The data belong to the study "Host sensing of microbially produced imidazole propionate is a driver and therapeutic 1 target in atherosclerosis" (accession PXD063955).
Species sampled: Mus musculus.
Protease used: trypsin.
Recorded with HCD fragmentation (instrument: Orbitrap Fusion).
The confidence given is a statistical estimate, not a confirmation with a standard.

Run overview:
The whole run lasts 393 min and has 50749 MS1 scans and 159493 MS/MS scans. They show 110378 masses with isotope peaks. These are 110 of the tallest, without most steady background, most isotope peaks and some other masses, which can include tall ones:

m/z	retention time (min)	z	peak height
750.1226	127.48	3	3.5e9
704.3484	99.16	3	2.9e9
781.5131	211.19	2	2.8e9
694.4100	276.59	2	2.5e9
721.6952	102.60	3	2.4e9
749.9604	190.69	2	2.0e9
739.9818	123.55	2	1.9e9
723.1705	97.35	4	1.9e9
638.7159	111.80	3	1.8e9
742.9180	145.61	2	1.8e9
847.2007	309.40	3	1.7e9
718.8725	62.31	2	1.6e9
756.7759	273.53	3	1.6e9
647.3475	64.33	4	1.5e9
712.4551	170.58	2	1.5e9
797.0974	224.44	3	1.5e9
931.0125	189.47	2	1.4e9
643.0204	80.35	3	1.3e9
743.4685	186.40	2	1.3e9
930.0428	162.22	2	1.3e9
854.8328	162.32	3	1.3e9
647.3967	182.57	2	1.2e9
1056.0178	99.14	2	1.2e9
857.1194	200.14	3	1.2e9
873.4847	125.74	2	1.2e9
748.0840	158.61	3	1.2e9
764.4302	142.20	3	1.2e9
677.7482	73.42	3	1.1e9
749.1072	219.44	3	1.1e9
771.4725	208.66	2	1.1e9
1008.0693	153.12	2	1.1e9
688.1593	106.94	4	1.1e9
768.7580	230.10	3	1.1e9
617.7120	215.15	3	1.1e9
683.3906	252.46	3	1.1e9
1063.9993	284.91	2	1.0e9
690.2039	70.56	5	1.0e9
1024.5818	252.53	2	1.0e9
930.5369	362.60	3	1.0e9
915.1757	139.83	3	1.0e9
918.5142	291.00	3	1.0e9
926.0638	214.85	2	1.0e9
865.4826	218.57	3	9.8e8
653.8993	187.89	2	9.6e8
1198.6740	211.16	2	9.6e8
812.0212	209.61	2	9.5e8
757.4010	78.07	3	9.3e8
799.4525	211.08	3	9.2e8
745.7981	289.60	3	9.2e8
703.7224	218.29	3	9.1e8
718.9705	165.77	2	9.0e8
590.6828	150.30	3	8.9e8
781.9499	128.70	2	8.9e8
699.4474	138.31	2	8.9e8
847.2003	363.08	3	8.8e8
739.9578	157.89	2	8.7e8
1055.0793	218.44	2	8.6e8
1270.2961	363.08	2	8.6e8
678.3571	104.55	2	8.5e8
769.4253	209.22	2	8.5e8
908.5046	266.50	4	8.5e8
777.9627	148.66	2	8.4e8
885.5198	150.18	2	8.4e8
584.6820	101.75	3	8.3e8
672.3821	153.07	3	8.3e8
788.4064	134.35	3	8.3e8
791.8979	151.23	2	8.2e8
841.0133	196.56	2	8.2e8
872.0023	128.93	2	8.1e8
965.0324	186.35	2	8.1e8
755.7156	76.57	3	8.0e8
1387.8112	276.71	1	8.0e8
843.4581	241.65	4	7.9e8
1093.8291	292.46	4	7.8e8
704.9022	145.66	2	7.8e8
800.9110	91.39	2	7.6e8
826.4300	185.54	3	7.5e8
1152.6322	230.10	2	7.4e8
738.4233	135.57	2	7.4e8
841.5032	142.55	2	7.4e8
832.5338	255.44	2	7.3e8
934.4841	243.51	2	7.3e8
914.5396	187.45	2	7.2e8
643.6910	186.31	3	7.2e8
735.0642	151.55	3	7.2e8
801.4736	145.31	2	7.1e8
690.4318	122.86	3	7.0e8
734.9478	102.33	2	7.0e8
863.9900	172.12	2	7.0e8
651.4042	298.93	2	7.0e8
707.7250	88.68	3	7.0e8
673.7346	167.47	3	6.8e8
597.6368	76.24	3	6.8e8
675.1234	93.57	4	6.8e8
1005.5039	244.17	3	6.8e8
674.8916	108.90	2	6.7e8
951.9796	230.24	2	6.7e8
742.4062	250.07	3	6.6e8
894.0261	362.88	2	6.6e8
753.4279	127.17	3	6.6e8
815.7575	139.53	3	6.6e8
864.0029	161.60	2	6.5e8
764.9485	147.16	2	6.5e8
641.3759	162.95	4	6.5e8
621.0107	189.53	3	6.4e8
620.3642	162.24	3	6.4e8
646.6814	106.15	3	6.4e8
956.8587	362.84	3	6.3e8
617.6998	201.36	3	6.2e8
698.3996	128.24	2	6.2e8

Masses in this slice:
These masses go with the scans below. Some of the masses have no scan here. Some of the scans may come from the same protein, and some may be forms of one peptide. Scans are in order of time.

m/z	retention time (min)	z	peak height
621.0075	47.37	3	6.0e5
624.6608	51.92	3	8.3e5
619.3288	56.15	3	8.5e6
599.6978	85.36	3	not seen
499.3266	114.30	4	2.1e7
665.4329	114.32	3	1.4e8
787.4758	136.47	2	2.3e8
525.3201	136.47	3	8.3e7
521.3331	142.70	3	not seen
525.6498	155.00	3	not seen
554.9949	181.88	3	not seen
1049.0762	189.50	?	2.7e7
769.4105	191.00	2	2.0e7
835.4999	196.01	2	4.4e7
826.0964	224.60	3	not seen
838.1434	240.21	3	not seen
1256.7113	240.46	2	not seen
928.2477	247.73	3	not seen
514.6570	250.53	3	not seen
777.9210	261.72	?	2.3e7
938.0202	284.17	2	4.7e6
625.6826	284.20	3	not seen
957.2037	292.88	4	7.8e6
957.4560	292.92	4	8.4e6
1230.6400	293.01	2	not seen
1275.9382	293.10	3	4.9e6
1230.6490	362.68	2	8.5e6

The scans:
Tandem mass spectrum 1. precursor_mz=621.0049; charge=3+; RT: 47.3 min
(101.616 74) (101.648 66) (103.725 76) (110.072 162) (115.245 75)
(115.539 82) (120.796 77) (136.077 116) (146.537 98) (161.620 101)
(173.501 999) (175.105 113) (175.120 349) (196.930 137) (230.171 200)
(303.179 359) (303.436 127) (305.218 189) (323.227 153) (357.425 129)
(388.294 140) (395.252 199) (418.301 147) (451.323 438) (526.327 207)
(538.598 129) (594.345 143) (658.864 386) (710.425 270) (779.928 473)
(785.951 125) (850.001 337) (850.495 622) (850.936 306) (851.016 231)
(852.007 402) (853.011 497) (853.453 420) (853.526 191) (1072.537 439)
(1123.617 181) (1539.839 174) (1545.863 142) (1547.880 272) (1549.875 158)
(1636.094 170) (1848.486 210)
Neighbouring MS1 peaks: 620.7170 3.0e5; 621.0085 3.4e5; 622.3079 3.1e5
Assignment: (+304.21)-LSQRPTAEELEQR (65%)
Explained peaks: 175.120 y1; 303.179 y2; 305.218 tag ion; 395.252 b4²⁺; 418.301 b1; 594.345 b8²⁺; 658.864 b9²⁺; 779.928 b11²⁺; 1072.537 y9

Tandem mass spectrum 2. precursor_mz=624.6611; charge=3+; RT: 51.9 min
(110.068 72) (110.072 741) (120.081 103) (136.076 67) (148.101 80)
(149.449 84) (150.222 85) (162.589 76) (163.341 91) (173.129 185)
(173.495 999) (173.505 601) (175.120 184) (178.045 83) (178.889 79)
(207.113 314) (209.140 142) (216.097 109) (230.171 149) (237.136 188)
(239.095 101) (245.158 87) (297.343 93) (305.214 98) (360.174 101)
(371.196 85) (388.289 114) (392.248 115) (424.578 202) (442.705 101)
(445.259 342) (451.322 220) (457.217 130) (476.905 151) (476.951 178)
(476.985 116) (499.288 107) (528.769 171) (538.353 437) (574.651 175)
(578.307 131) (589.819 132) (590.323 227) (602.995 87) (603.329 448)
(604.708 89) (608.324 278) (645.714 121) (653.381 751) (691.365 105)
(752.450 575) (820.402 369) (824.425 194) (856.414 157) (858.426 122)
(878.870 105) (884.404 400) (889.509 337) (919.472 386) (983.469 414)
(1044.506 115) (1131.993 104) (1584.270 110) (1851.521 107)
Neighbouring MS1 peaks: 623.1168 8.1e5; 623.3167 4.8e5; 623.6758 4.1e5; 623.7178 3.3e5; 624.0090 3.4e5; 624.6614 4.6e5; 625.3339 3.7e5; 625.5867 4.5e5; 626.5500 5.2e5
Assignment: (+304.21)-SSEM(+15.99)EVHVDSK(+304.21) (99%)
Explained peaks: 110.072 imm H; 305.214 tag ion; 392.248 b1; 445.259 y5²⁺; 451.322 y1; 538.353 y2; 603.329 p-CH4SO³⁺; 608.324 b3; 653.381 y3; 691.365 b4-CH4SO; 752.450 y4; 820.402 b5-CH4SO; 884.404 b5; 889.509 y5; 919.472 b6-CH4SO; 983.469 b6

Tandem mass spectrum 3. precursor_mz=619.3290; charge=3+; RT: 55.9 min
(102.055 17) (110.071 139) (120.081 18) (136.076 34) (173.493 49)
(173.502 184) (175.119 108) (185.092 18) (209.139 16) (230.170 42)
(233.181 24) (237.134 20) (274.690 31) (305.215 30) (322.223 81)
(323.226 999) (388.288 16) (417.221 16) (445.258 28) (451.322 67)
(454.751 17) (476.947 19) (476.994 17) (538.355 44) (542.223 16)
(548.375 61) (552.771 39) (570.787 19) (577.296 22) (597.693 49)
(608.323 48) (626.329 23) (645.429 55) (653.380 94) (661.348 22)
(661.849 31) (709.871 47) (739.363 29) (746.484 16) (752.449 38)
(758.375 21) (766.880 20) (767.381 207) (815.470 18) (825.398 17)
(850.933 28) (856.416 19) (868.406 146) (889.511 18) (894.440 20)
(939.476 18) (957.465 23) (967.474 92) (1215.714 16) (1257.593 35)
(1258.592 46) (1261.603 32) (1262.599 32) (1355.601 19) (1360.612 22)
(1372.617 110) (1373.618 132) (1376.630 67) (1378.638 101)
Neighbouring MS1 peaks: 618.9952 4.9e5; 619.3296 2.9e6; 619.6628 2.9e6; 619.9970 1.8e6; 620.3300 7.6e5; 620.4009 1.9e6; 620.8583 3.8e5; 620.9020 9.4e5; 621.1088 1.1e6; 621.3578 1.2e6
Compared with scan 2, this peptide measures about 16.00 Da lighter. The peaks in common include that scan's b3, y1, y2, y3, y4, y5 and y5²⁺. Moved by the same mass: that scan's b5 to 868.406, b6 to 967.474.
Assignment: (+304.21)-SSEMEVHVDSK(+304.21) (99%)
Explained peaks: 102.055 imm E; 110.071 imm H; 305.215 tag ion; 445.258 y5²⁺; 451.322 y1; 538.355 y2; 552.771 b7²⁺; 608.323 b3; 653.380 y3; 739.363 b4; 752.449 y4; 868.406 b5; 889.511 y5; 939.476 a6; 967.474 b6

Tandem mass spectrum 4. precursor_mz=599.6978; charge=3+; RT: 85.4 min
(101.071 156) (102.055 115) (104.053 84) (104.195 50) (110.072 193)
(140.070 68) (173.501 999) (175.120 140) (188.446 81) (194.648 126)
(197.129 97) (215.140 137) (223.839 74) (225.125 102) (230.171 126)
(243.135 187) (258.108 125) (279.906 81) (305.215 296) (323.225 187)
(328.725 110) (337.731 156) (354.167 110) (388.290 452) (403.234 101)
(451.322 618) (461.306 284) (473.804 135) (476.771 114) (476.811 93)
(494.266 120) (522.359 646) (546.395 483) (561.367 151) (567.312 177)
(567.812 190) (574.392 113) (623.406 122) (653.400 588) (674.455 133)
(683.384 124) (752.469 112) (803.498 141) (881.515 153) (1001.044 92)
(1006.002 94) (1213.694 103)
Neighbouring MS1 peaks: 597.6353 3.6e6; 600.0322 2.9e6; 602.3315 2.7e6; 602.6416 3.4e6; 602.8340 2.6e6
Assignment: LK(+304.21)QEIEVMAK(+304.21) (99%)
Explained peaks: 101.071 imm Q; 102.055 imm E; 104.053 imm M; 305.215 tag ion; 328.725 b3-H2O²⁺; 337.731 b3²⁺; 451.322 y1; 522.359 y2; 546.395 b2; 653.400 y3; 674.455 b3; 752.469 y4; 803.498 b4; 881.515 y5

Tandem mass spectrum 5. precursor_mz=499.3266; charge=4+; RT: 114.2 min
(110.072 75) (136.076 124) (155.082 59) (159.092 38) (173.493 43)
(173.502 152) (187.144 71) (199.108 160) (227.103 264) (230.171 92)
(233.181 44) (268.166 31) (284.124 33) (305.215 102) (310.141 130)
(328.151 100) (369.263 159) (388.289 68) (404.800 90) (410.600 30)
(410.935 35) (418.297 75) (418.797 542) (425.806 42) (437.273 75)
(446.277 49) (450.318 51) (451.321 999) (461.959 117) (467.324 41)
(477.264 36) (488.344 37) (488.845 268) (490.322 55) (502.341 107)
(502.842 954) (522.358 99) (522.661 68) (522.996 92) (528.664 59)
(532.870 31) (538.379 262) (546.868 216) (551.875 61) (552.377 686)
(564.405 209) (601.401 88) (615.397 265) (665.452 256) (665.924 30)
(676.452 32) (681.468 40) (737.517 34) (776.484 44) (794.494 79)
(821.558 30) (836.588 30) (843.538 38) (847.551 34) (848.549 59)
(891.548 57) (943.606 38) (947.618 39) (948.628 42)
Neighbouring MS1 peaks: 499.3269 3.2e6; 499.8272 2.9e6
Assignment: (+304.21)-K(+304.21)VPAVPETLK(+304.21) (99%)
Explained peaks: 199.108 int(PE-CO); 227.103 int(PE); 268.166 int(VPA); 305.215 tag ion; 310.141 int(PET-H2O); 328.151 int(PET); 369.263 b1²⁺; 418.797 b2²⁺; 437.273 y5-H2O²⁺; 446.277 y5²⁺; 451.321 y1; 467.324 b3²⁺; 502.842 b4²⁺; 552.377 b5²⁺; 564.405 y2; 665.452 y3; 737.517 b1; 776.484 y4-H2O; 794.494 y4; 836.588 b2; 891.548 y5

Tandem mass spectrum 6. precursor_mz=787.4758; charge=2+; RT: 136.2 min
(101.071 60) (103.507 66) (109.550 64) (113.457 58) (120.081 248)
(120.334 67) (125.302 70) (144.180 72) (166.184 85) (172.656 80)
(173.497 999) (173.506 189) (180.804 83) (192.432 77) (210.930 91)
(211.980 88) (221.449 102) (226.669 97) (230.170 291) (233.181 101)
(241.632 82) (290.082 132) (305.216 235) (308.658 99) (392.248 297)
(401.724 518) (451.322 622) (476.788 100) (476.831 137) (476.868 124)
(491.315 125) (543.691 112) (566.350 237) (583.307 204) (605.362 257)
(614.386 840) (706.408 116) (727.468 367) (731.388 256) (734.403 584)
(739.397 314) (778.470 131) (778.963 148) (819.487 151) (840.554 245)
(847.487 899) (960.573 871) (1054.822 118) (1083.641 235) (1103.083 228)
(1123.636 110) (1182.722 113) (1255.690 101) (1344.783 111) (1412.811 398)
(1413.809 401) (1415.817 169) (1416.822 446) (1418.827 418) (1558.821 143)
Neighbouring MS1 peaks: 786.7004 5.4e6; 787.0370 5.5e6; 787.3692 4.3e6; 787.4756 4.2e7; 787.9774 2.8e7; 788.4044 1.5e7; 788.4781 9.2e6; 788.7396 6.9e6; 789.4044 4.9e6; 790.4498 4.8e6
Assignment: (+304.21)-SVNELIYK(+304.21) (99%)
Explained peaks: 305.216 tag ion; 392.248 b1; 451.322 y1; 476.788 y5-NH3²⁺; 491.315 b2; 605.362 b3; 614.386 y2; 706.408 a4; 727.468 y3; 734.403 b4; 778.470 p-H2O²⁺; 778.963 p-NH3²⁺; 819.487 a5; 840.554 y4; 847.487 b5; 960.573 b6; 1083.641 y6; 1123.636 b7

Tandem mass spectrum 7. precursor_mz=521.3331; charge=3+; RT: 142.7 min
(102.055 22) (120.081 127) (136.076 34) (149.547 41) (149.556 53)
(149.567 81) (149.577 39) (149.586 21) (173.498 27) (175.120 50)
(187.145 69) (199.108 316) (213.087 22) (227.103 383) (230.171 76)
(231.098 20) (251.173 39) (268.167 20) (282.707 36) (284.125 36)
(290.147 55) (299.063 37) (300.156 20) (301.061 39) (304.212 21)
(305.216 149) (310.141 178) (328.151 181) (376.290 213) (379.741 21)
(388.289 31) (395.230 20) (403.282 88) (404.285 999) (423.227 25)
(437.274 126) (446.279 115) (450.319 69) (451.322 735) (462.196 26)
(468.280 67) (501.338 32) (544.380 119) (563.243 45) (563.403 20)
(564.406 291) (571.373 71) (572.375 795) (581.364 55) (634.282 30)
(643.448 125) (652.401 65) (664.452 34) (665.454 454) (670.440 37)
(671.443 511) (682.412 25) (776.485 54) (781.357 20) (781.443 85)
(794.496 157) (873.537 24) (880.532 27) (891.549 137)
Relative to scan 5, the neutral mass is about 432.30 Da lighter. Recurring here: that scan's y1, y2, y3, y4, y5 and y5²⁺. Moved by the same mass: scan 5's b2 to 404.285 (b1 here).
Assignment: (+304.21)-VPAVPETLK(+304.21) (99%)
Explained peaks: 102.055 imm E; 199.108 int(PE-CO); 213.087 int(ET-H2O); 227.103 int(PE); 231.098 int(ET); 268.167 int(PAV); 282.707 y2²⁺; 305.216 tag ion; 310.141 int(PET-H2O); 328.151 int(PET); 376.290 a1; 404.285 b1; 437.274 y5-H2O²⁺; 446.279 y5²⁺; 451.322 y1; 501.338 b2; 544.380 a3; 564.406 y2; 572.375 b3; 643.448 a4; 665.454 y3; 671.443 b4; 776.485 y4-H2O; 794.496 y4; 873.537 y5-H2O; 891.549 y5

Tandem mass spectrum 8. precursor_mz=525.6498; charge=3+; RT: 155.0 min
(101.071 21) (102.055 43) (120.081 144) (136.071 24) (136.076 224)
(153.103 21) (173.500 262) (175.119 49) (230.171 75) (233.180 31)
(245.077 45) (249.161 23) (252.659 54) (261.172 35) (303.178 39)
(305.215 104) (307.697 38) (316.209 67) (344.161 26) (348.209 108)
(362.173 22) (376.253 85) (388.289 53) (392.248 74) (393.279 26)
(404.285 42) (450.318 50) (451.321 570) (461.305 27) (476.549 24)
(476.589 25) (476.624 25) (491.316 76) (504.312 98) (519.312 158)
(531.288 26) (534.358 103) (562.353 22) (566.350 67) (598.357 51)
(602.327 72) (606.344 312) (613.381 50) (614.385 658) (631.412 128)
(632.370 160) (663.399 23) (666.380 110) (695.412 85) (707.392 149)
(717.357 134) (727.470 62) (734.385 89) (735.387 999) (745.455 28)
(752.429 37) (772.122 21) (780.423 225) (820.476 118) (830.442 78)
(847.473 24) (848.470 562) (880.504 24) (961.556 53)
Compared with scan 6, the neutral mass is about 0.99 Da heavier. Recurring here: scan 6's b1, b2, y1, y2 and y3. Shifted by that mass: that scan's b3 to 606.344, b4 to 735.387, b5 to 848.470, b6 to 961.556.
Assignment: (+304.21)-SVN(+0.98)ELIYK(+304.21) (99%)
Explained peaks: 102.055 imm E; 136.076 imm Y; 245.077 int(N(+0.98)E); 305.215 tag ion; 307.697 y2²⁺; 392.248 b1; 451.321 y1; 491.316 b2; 606.344 b3; 614.385 y2; 707.392 a4; 727.470 y3; 735.387 b4; 820.476 a5; 848.470 b5; 961.556 b6

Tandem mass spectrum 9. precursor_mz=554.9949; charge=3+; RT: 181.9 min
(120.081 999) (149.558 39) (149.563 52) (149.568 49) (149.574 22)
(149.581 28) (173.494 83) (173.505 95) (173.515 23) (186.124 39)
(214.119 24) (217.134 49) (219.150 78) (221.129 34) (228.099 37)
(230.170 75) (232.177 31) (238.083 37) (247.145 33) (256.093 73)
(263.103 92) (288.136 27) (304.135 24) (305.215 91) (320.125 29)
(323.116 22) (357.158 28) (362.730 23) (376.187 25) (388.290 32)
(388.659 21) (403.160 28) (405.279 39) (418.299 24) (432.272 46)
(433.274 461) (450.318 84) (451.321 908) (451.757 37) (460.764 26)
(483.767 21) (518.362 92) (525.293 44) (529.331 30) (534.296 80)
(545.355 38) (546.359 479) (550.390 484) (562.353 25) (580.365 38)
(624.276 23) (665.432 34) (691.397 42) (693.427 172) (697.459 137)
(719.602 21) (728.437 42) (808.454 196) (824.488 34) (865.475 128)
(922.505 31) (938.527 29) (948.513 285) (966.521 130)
Assignment: (+304.21)-QIFN(+0.98)GTFVK(+304.21) (99%)
Explained peaks: 120.081 imm F; 219.150 int(FV-CO); 247.145 int(FV); 263.103 int(FN(+0.98)); 305.215 tag ion; 320.125 int(FN(+0.98)G); 376.187 int(IFN(+0.98)); 405.279 a1; 433.274 b1; 451.321 y1; 518.362 a2; 529.331 b2-NH3; 546.359 b2; 550.390 y2; 665.432 a3; 693.427 b3; 697.459 y3; 808.454 b4; 865.475 b5; 938.527 a6; 948.513 b6-H2O; 966.521 b6

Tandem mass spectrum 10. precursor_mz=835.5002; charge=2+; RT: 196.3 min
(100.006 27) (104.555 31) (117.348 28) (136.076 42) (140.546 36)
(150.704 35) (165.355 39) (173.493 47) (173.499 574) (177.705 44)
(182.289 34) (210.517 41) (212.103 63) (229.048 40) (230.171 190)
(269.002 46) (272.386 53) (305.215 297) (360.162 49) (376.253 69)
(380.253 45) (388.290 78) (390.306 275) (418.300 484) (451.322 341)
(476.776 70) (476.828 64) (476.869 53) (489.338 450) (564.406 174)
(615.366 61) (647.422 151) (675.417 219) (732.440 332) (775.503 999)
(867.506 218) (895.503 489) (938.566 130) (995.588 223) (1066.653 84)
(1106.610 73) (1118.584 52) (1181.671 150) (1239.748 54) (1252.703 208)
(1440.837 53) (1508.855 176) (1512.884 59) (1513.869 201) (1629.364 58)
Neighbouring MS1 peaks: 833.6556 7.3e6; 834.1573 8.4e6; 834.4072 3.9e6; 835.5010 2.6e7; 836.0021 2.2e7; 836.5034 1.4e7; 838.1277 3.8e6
Assignment: (+304.21)-IAWGYPNLK(+304.21) (99%)
Explained peaks: 136.076 imm Y; 212.103 int(PN); 305.215 tag ion; 390.306 a1; 418.300 b1; 451.322 y1; 489.338 b2; 564.406 y2; 647.422 a3; 675.417 b3; 732.440 b4; 775.503 y4; 867.506 a5; 895.503 b5; 938.566 y5; 995.588 y6; 1106.610 b7; 1181.671 y7; 1252.703 y8

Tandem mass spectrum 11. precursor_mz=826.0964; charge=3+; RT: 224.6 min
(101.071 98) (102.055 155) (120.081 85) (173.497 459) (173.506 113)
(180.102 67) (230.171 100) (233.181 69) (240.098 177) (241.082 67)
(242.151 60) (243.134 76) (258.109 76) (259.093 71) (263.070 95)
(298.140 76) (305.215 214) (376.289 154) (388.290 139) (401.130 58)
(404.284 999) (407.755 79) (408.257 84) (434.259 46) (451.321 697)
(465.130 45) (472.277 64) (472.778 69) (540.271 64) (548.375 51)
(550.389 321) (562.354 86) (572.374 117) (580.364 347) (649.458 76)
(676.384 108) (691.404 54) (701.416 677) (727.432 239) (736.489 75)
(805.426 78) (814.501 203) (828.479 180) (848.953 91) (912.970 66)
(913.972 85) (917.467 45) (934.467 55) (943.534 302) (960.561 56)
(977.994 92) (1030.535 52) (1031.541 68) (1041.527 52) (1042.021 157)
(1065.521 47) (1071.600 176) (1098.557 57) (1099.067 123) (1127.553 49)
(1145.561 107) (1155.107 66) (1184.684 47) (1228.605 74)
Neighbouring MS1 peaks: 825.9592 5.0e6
Assignment: (+304.21)-VPAELEQIM(+15.99)DSDTFEK(+304.21) (99%)
Explained peaks: 101.071 imm Q; 102.055 imm E; 120.081 imm F; 240.098 int(EQ-H2O); 242.151 int(QI); 243.134 int(EL); 258.109 int(EQ); 263.070 int(M(+15.99)D); 298.140 int(PAE); 305.215 tag ion; 376.289 a1; 404.284 b1; 451.321 y1; 465.130 int(M(+15.99)DSD); 540.271 int(PAELE); 562.354 y2-H2O; 572.374 b3; 580.364 y2; 701.416 b4; 727.432 y3; 814.501 b5; 828.479 y4; 943.534 b6; 1030.535 y6; 1031.541 y6 M+1; 1071.600 b7; 1127.553 y7-H2O; 1145.561 y7; 1184.684 b8; 1228.605 y8-CH4SO

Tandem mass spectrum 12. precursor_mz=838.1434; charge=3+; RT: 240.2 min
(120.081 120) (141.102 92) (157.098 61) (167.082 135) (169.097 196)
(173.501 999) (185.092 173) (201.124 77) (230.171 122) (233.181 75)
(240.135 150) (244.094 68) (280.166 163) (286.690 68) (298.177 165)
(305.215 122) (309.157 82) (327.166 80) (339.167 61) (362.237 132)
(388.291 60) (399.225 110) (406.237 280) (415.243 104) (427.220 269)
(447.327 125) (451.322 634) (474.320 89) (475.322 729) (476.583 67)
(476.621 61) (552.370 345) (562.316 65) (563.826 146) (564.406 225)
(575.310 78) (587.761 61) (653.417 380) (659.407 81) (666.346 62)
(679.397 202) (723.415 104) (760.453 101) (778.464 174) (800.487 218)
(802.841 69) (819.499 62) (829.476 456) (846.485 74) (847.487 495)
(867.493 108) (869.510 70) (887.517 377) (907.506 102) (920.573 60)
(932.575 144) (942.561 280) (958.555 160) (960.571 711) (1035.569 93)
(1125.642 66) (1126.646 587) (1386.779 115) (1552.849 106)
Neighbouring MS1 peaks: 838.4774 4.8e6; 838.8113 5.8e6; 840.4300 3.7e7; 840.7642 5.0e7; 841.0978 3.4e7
Assignment: (+304.21)-GIPSTSIPSLEPAASFTTK(+304.21) (99%)
Explained peaks: 120.081 imm F; 141.102 int(PA-CO); 157.098 int(PS-CO); 167.082 int(PS-H2O); 169.097 int(PA); 185.092 int(PS); 201.124 int(SI); 240.135 int(PAA); 280.166 int(IPS-H2O); 298.177 int(IPS); 305.215 tag ion; 327.166 int(PAAS); 362.237 b1; 399.225 int(IPST); 427.220 int(PSLE); 447.327 a2; 451.322 y1; 475.322 b2; 552.370 y2; 563.826 y8²⁺; 653.417 y3; 659.407 b4; 760.453 b5; 800.487 y4; 829.476 b6-H2O; 847.487 b6; 869.510 y5-H2O; 887.517 y5; 932.575 a7; 942.561 b7-H2O; 958.555 y6; 960.571 b7; 1126.646 y8; 1386.779 b11; 1552.849 y12

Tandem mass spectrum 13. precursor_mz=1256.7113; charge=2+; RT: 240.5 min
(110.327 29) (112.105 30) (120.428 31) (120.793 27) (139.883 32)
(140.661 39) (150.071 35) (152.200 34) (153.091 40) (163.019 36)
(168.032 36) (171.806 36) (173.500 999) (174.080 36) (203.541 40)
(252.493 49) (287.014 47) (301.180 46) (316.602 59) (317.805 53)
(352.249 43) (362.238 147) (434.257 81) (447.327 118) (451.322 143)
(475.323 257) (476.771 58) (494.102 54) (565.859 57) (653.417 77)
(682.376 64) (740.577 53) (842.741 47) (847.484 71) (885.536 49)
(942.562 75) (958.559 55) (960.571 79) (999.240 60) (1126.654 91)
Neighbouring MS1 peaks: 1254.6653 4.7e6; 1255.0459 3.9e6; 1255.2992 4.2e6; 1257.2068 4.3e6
Same neutral mass as scan 12, at another charge and at about the same time. Shared peaks include that scan's b1, b2, b6, b7, y1, y3, y6 and y8.
Assignment: (+304.21)-GIPSTSIPSLEPAASFTTK(+304.21) (90%)
Explained peaks: 362.238 b1; 447.327 a2; 451.322 y1; 475.323 b2; 653.417 y3; 847.484 b6; 942.562 b7-H2O; 958.559 y6; 960.571 b7; 1126.654 y8

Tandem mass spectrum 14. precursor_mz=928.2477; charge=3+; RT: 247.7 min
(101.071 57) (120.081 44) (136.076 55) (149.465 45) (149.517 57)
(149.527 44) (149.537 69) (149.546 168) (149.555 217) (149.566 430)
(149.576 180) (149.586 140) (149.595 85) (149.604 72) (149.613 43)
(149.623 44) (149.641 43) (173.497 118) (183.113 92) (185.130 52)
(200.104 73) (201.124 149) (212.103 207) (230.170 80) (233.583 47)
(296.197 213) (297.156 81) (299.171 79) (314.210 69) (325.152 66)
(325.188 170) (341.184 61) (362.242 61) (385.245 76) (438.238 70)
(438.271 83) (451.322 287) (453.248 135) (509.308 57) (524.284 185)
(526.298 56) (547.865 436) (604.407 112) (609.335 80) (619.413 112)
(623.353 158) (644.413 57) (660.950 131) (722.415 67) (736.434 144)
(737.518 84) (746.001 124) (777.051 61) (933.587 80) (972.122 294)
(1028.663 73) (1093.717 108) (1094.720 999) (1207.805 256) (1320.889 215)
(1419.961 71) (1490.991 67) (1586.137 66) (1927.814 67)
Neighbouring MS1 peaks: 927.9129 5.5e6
Assignment: (+304.21)-K(+304.21)LMLILAFNEK(+304.21)DK(+304.21) picked at isotope +3 (50%)
Explained peaks: 120.081 imm F; 451.322 y1; 547.865 b4²⁺; 604.407 b5²⁺; 660.950 b6²⁺; 737.518 b1; 1094.720 b4; 1207.805 b5; 1320.889 b6

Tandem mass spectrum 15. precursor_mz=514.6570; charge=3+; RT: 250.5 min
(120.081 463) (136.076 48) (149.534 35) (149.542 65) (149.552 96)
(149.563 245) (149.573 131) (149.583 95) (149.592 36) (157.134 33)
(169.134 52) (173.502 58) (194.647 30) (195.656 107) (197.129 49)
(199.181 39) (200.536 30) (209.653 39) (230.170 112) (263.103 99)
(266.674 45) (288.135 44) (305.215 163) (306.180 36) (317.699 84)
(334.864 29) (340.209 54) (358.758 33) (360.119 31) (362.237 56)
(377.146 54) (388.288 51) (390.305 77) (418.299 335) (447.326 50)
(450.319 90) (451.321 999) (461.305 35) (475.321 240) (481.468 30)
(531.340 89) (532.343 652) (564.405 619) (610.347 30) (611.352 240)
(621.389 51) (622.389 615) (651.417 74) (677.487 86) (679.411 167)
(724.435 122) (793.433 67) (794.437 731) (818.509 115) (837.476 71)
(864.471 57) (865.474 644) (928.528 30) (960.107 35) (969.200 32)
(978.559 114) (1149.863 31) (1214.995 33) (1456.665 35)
Assignment: (+304.21)-INFDALLK(+304.21) (99%)
Explained peaks: 120.081 imm F; 263.103 int(FD); 305.215 tag ion; 377.146 int(NFD); 390.305 a1; 418.299 b1; 451.321 y1; 532.343 b2; 564.405 y2; 651.417 a3; 677.487 y3; 679.411 b3; 794.437 b4; 837.476 a5; 865.474 b5; 978.559 b6

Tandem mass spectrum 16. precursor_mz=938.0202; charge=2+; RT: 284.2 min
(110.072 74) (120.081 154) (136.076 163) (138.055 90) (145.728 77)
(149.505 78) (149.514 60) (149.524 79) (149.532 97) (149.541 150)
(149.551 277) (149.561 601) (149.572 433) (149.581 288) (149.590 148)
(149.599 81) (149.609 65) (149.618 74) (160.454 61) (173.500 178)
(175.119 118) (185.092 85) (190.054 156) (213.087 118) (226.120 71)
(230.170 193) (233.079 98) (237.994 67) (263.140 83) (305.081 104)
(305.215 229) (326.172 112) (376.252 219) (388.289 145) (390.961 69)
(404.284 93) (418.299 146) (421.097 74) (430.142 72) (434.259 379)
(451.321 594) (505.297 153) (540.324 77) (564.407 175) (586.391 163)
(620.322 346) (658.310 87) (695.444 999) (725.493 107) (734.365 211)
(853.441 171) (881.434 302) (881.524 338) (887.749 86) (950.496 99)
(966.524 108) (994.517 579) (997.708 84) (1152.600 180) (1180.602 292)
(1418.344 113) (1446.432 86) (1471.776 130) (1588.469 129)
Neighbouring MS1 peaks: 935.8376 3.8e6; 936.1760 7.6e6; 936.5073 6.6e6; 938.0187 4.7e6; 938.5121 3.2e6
Assignment: (+304.21)-EAN(+0.98)NFLWPFK(+304.21) (98%)
Explained peaks: 120.081 imm F; 305.215 tag ion; 434.259 b1; 451.321 y1; 505.297 b2; 620.322 b3; 695.444 y3; 734.365 b4; 853.441 a5; 881.434 b5; 881.524 y4; 966.524 a6; 994.517 b6; 1152.600 a7; 1180.602 b7

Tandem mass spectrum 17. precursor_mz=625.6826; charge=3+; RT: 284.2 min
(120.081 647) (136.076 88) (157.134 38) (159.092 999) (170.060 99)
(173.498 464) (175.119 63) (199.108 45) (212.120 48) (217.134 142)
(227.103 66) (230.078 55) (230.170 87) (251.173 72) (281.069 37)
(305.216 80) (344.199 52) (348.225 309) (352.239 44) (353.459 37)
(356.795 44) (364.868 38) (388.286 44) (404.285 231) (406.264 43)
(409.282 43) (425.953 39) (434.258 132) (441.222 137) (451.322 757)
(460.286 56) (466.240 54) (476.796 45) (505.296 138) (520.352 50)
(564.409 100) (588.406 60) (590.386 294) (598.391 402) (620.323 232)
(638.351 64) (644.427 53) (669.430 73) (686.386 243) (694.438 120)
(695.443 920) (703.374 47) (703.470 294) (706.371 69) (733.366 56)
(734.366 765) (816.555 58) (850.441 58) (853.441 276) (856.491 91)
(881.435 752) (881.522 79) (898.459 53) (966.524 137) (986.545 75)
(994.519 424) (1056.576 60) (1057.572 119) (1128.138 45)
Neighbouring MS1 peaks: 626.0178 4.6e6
Same neutral mass as scan 16, at another charge and at about the same time. The peaks in common include that scan's b2, b3, b4, b5, b6, y1, y3 and y4.
Assignment: (+304.21)-EAN(+0.98)NFLWPFK(+304.21) (98%)
Explained peaks: 120.081 imm F; 159.092 imm W; 230.078 int(N(+0.98)N); 305.216 tag ion; 348.225 y3²⁺; 406.264 a1; 434.258 b1; 451.322 y1; 505.296 b2; 598.391 y2; 620.323 b3; 695.443 y3; 706.371 a4; 734.366 b4; 853.441 a5; 881.435 b5; 881.522 y4; 966.524 a6; 994.519 b6

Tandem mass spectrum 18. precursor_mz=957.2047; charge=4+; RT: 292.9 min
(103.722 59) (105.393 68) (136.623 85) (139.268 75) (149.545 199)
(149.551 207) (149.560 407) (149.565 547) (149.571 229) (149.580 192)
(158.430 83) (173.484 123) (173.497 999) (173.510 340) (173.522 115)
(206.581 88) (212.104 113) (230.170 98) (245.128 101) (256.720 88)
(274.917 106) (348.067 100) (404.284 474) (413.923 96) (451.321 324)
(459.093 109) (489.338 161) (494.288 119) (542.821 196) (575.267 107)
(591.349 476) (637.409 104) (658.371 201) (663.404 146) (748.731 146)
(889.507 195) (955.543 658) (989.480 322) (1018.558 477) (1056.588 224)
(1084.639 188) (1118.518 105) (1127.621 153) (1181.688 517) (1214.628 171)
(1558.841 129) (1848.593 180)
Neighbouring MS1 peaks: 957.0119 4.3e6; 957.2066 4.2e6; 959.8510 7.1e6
Assignment: (+304.21)-VPDDEEEEQTC(+57.02)PFVEDVTSTSATPSLPLC(+57.02)LR (60%)
Explained peaks: 404.284 b1; 658.371 y5; 955.543 y8; 989.480 b6; 1056.588 y9; 1118.518 b7; 1127.621 y10

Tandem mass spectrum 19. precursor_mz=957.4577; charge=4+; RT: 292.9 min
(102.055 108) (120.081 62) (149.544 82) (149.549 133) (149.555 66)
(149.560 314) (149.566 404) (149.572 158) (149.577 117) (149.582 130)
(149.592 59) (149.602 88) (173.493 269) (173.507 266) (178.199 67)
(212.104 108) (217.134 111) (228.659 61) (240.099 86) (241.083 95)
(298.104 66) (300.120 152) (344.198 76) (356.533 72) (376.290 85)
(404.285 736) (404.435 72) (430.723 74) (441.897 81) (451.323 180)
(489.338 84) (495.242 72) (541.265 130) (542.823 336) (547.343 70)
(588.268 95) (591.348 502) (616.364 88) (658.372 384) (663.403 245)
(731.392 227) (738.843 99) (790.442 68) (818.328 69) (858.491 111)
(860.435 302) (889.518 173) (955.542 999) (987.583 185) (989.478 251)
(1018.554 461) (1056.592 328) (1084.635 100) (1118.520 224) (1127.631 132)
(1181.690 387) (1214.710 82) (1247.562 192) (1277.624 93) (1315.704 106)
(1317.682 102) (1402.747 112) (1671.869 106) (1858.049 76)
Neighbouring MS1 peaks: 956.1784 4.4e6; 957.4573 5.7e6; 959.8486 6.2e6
Assignment: (+304.21)-VPDDEEEEQTC(+57.02)PFVEDVTSTSATPSLPLC(+57.02)LR picked at isotope +1 (90%)
Explained peaks: 102.055 imm E; 120.081 imm F; 344.198 int(PFV); 376.290 a1; 404.285 b1; 588.268 int(PFVED); 616.364 b3; 658.372 y5; 731.392 b4; 858.491 y7; 860.435 b5; 955.542 y8; 989.478 b6; 1056.592 y9; 1118.520 b7; 1127.631 y10; 1247.562 b8; 1315.704 y12; 1402.747 y13

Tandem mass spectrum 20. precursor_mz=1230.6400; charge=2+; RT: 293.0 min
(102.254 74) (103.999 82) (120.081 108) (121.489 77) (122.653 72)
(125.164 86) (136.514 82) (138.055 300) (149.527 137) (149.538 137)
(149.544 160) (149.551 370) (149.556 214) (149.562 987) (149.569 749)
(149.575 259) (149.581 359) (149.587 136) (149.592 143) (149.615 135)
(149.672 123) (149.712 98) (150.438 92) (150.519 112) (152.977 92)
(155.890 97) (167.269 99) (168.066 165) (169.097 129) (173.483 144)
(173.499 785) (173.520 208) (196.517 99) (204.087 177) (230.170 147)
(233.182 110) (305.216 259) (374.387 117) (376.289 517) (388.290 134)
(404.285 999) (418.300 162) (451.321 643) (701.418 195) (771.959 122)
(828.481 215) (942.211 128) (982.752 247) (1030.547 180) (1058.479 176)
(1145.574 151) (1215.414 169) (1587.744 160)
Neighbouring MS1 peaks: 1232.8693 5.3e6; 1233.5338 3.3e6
Compared with scan 11, the neutral mass is about 16.00 Da lighter. Shared peaks include scan 11's b1, b4, y1, y4, y6 and y7.
Assignment: (+304.21)-VPAELEQIMDSDTFEK(+304.21) (90%)
Explained peaks: 120.081 imm F; 305.216 tag ion; 376.289 a1; 404.285 b1; 451.321 y1; 701.418 b4; 828.481 y4; 1030.547 y6; 1145.574 y7

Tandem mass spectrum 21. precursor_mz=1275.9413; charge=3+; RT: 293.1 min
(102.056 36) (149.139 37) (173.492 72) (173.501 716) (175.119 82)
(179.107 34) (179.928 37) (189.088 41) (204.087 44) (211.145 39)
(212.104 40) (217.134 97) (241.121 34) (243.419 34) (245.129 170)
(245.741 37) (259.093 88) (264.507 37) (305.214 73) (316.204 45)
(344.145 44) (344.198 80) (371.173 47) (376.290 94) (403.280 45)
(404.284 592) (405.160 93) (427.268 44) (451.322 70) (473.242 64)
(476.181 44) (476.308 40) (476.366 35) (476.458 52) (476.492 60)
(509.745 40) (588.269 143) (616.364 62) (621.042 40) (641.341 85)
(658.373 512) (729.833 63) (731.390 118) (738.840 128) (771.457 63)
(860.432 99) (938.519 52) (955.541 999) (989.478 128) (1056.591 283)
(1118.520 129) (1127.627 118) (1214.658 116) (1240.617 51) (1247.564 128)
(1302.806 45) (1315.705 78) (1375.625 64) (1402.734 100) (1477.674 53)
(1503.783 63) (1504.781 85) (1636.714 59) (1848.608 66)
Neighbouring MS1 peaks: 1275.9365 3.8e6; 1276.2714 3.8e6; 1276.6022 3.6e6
Assignment: (+304.21)-VPDDEEEEQTC(+57.02)PFVEDVTSTSATPSLPLC(+57.02)LR (99%)
Explained peaks: 102.056 imm E; 175.119 y1; 189.088 int(TS); 211.145 int(LP); 217.134 int(PF-CO); 245.129 int(PF); 259.093 int(EE); 305.214 tag ion; 344.145 int(VED); 344.198 int(PFV); 371.173 int(PLC(+57.02)); 376.290 a1; 404.284 b1; 405.160 int(C(+57.02)PF); 473.242 int(PFVE); 588.269 int(PFVED); 616.364 b3; 641.341 y5-NH3; 658.373 y5; 731.390 b4; 771.457 y6; 860.432 b5; 938.519 y8-NH3; 955.541 y8; 989.478 b6; 1056.591 y9; 1118.520 b7; 1127.627 y10; 1214.658 y11; 1247.564 b8; 1315.705 y12; 1375.625 b9; 1402.734 y13; 1503.783 y14; 1504.781 y14 M+1; 1636.714 b11

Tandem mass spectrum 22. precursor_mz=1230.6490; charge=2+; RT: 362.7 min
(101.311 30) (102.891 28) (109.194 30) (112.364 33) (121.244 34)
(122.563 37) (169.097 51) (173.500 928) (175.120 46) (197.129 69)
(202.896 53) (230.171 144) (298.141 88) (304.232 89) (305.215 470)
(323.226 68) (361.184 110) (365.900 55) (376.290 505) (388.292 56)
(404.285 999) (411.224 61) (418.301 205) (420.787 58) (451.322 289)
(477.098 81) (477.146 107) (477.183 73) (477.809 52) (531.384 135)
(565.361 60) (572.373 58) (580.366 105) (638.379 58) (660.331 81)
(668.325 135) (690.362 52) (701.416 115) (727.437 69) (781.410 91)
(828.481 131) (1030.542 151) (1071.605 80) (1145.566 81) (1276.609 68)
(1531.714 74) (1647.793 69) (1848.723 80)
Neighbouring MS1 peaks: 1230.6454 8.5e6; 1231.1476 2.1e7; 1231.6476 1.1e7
The same precursor as scan 20, but 70 min later. The peaks in common include scan 20's b1, b4, y1, y4, y6 and y7.
Assignment: (+304.21)-VPAELEQIMDSDTFEK(+304.21) (99%)
Explained peaks: 169.097 int(PA); 298.141 int(PAE); 305.215 tag ion; 376.290 a1; 404.285 b1; 411.224 int(PAEL); 451.322 y1; 572.373 b3; 580.366 y2; 668.325 int(PAELEQ); 701.416 b4; 727.437 y3; 828.481 y4; 1030.542 y6; 1071.605 b7; 1145.566 y7; 1276.609 y8

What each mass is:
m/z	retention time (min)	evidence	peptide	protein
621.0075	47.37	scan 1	(+304.21)-LSQRPTAEELEQR (uncertain)	Phactr4 (or a close relative), if the peptide is right
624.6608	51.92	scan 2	(+304.21)-SSEM(+15.99)EVHVDSK(+304.21)	Phactr4
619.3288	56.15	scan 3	(+304.21)-SSEMEVHVDSK(+304.21)	Phactr4
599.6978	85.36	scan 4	LK(+304.21)QEIEVMAK(+304.21)	Zmpste24
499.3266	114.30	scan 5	(+304.21)-K(+304.21)VPAVPETLK(+304.21)	Rpl7
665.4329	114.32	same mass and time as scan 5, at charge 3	(+304.21)-K(+304.21)VPAVPETLK(+304.21)	Rpl7
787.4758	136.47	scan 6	(+304.21)-SVNELIYK(+304.21)	Rpl7
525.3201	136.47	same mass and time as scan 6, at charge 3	(+304.21)-SVNELIYK(+304.21)	Rpl7
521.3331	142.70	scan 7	(+304.21)-VPAVPETLK(+304.21)	Rpl7
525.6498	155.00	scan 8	(+304.21)-SVN(+0.98)ELIYK(+304.21)	Rpl7
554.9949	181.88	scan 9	(+304.21)-QIFN(+0.98)GTFVK(+304.21)	Rpl7
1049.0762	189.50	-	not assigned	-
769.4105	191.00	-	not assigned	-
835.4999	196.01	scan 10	(+304.21)-IAWGYPNLK(+304.21)	Rpl7
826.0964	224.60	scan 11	(+304.21)-VPAELEQIM(+15.99)DSDTFEK(+304.21)	Zmpste24
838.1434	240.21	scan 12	(+304.21)-GIPSTSIPSLEPAASFTTK(+304.21)	Phactr4
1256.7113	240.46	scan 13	(+304.21)-GIPSTSIPSLEPAASFTTK(+304.21)	Phactr4
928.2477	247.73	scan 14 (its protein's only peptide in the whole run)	(+304.21)-K(+304.21)LMLILAFNEK(+304.21)DK(+304.21) picked at isotope +3 (uncertain)	Tmbim6, if the peptide is right (rests on one peptide)
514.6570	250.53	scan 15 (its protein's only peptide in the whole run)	(+304.21)-INFDALLK(+304.21)	Tmbim6 (rests on one peptide)
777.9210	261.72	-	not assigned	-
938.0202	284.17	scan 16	(+304.21)-EAN(+0.98)NFLWPFK(+304.21)	Rpl7
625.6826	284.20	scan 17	(+304.21)-EAN(+0.98)NFLWPFK(+304.21)	Rpl7
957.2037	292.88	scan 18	(+304.21)-VPDDEEEEQTC(+57.02)PFVEDVTSTSATPSLPLC(+57.02)LR (uncertain)	Phactr4, if the peptide is right
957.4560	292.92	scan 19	(+304.21)-VPDDEEEEQTC(+57.02)PFVEDVTSTSATPSLPLC(+57.02)LR picked at isotope +1	Phactr4
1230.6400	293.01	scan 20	(+304.21)-VPAELEQIMDSDTFEK(+304.21)	Zmpste24
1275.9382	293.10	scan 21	(+304.21)-VPDDEEEEQTC(+57.02)PFVEDVTSTSATPSLPLC(+57.02)LR	Phactr4
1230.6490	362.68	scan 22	(+304.21)-VPAELEQIMDSDTFEK(+304.21)	Zmpste24

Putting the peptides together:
- Scans 2, 3, 12, 13, 19 and 21: 3 peptides of Phosphatase and actin regulator 4 (Phactr4, Q501J7). These scans cover residues 293-311, 467-497 and 676-686 of its 694 residues. Scans 1 and 18 may belong here too.
- Scans 4, 11, 20 and 22: 2 peptides of CAAX prenyl protease 1 homolog (Zmpste24, Q80W54). These scans cover residues 51-66 and 234-243 of its 475 residues.
- Scans 5, 6, 7, 8, 9, 10, 16 and 17: 6 peptides of Large ribosomal subunit protein uL30 (Rpl7, P14148). These scans cover residues 32-41, 138-146, 162-178 and 225-234 of its 270 residues.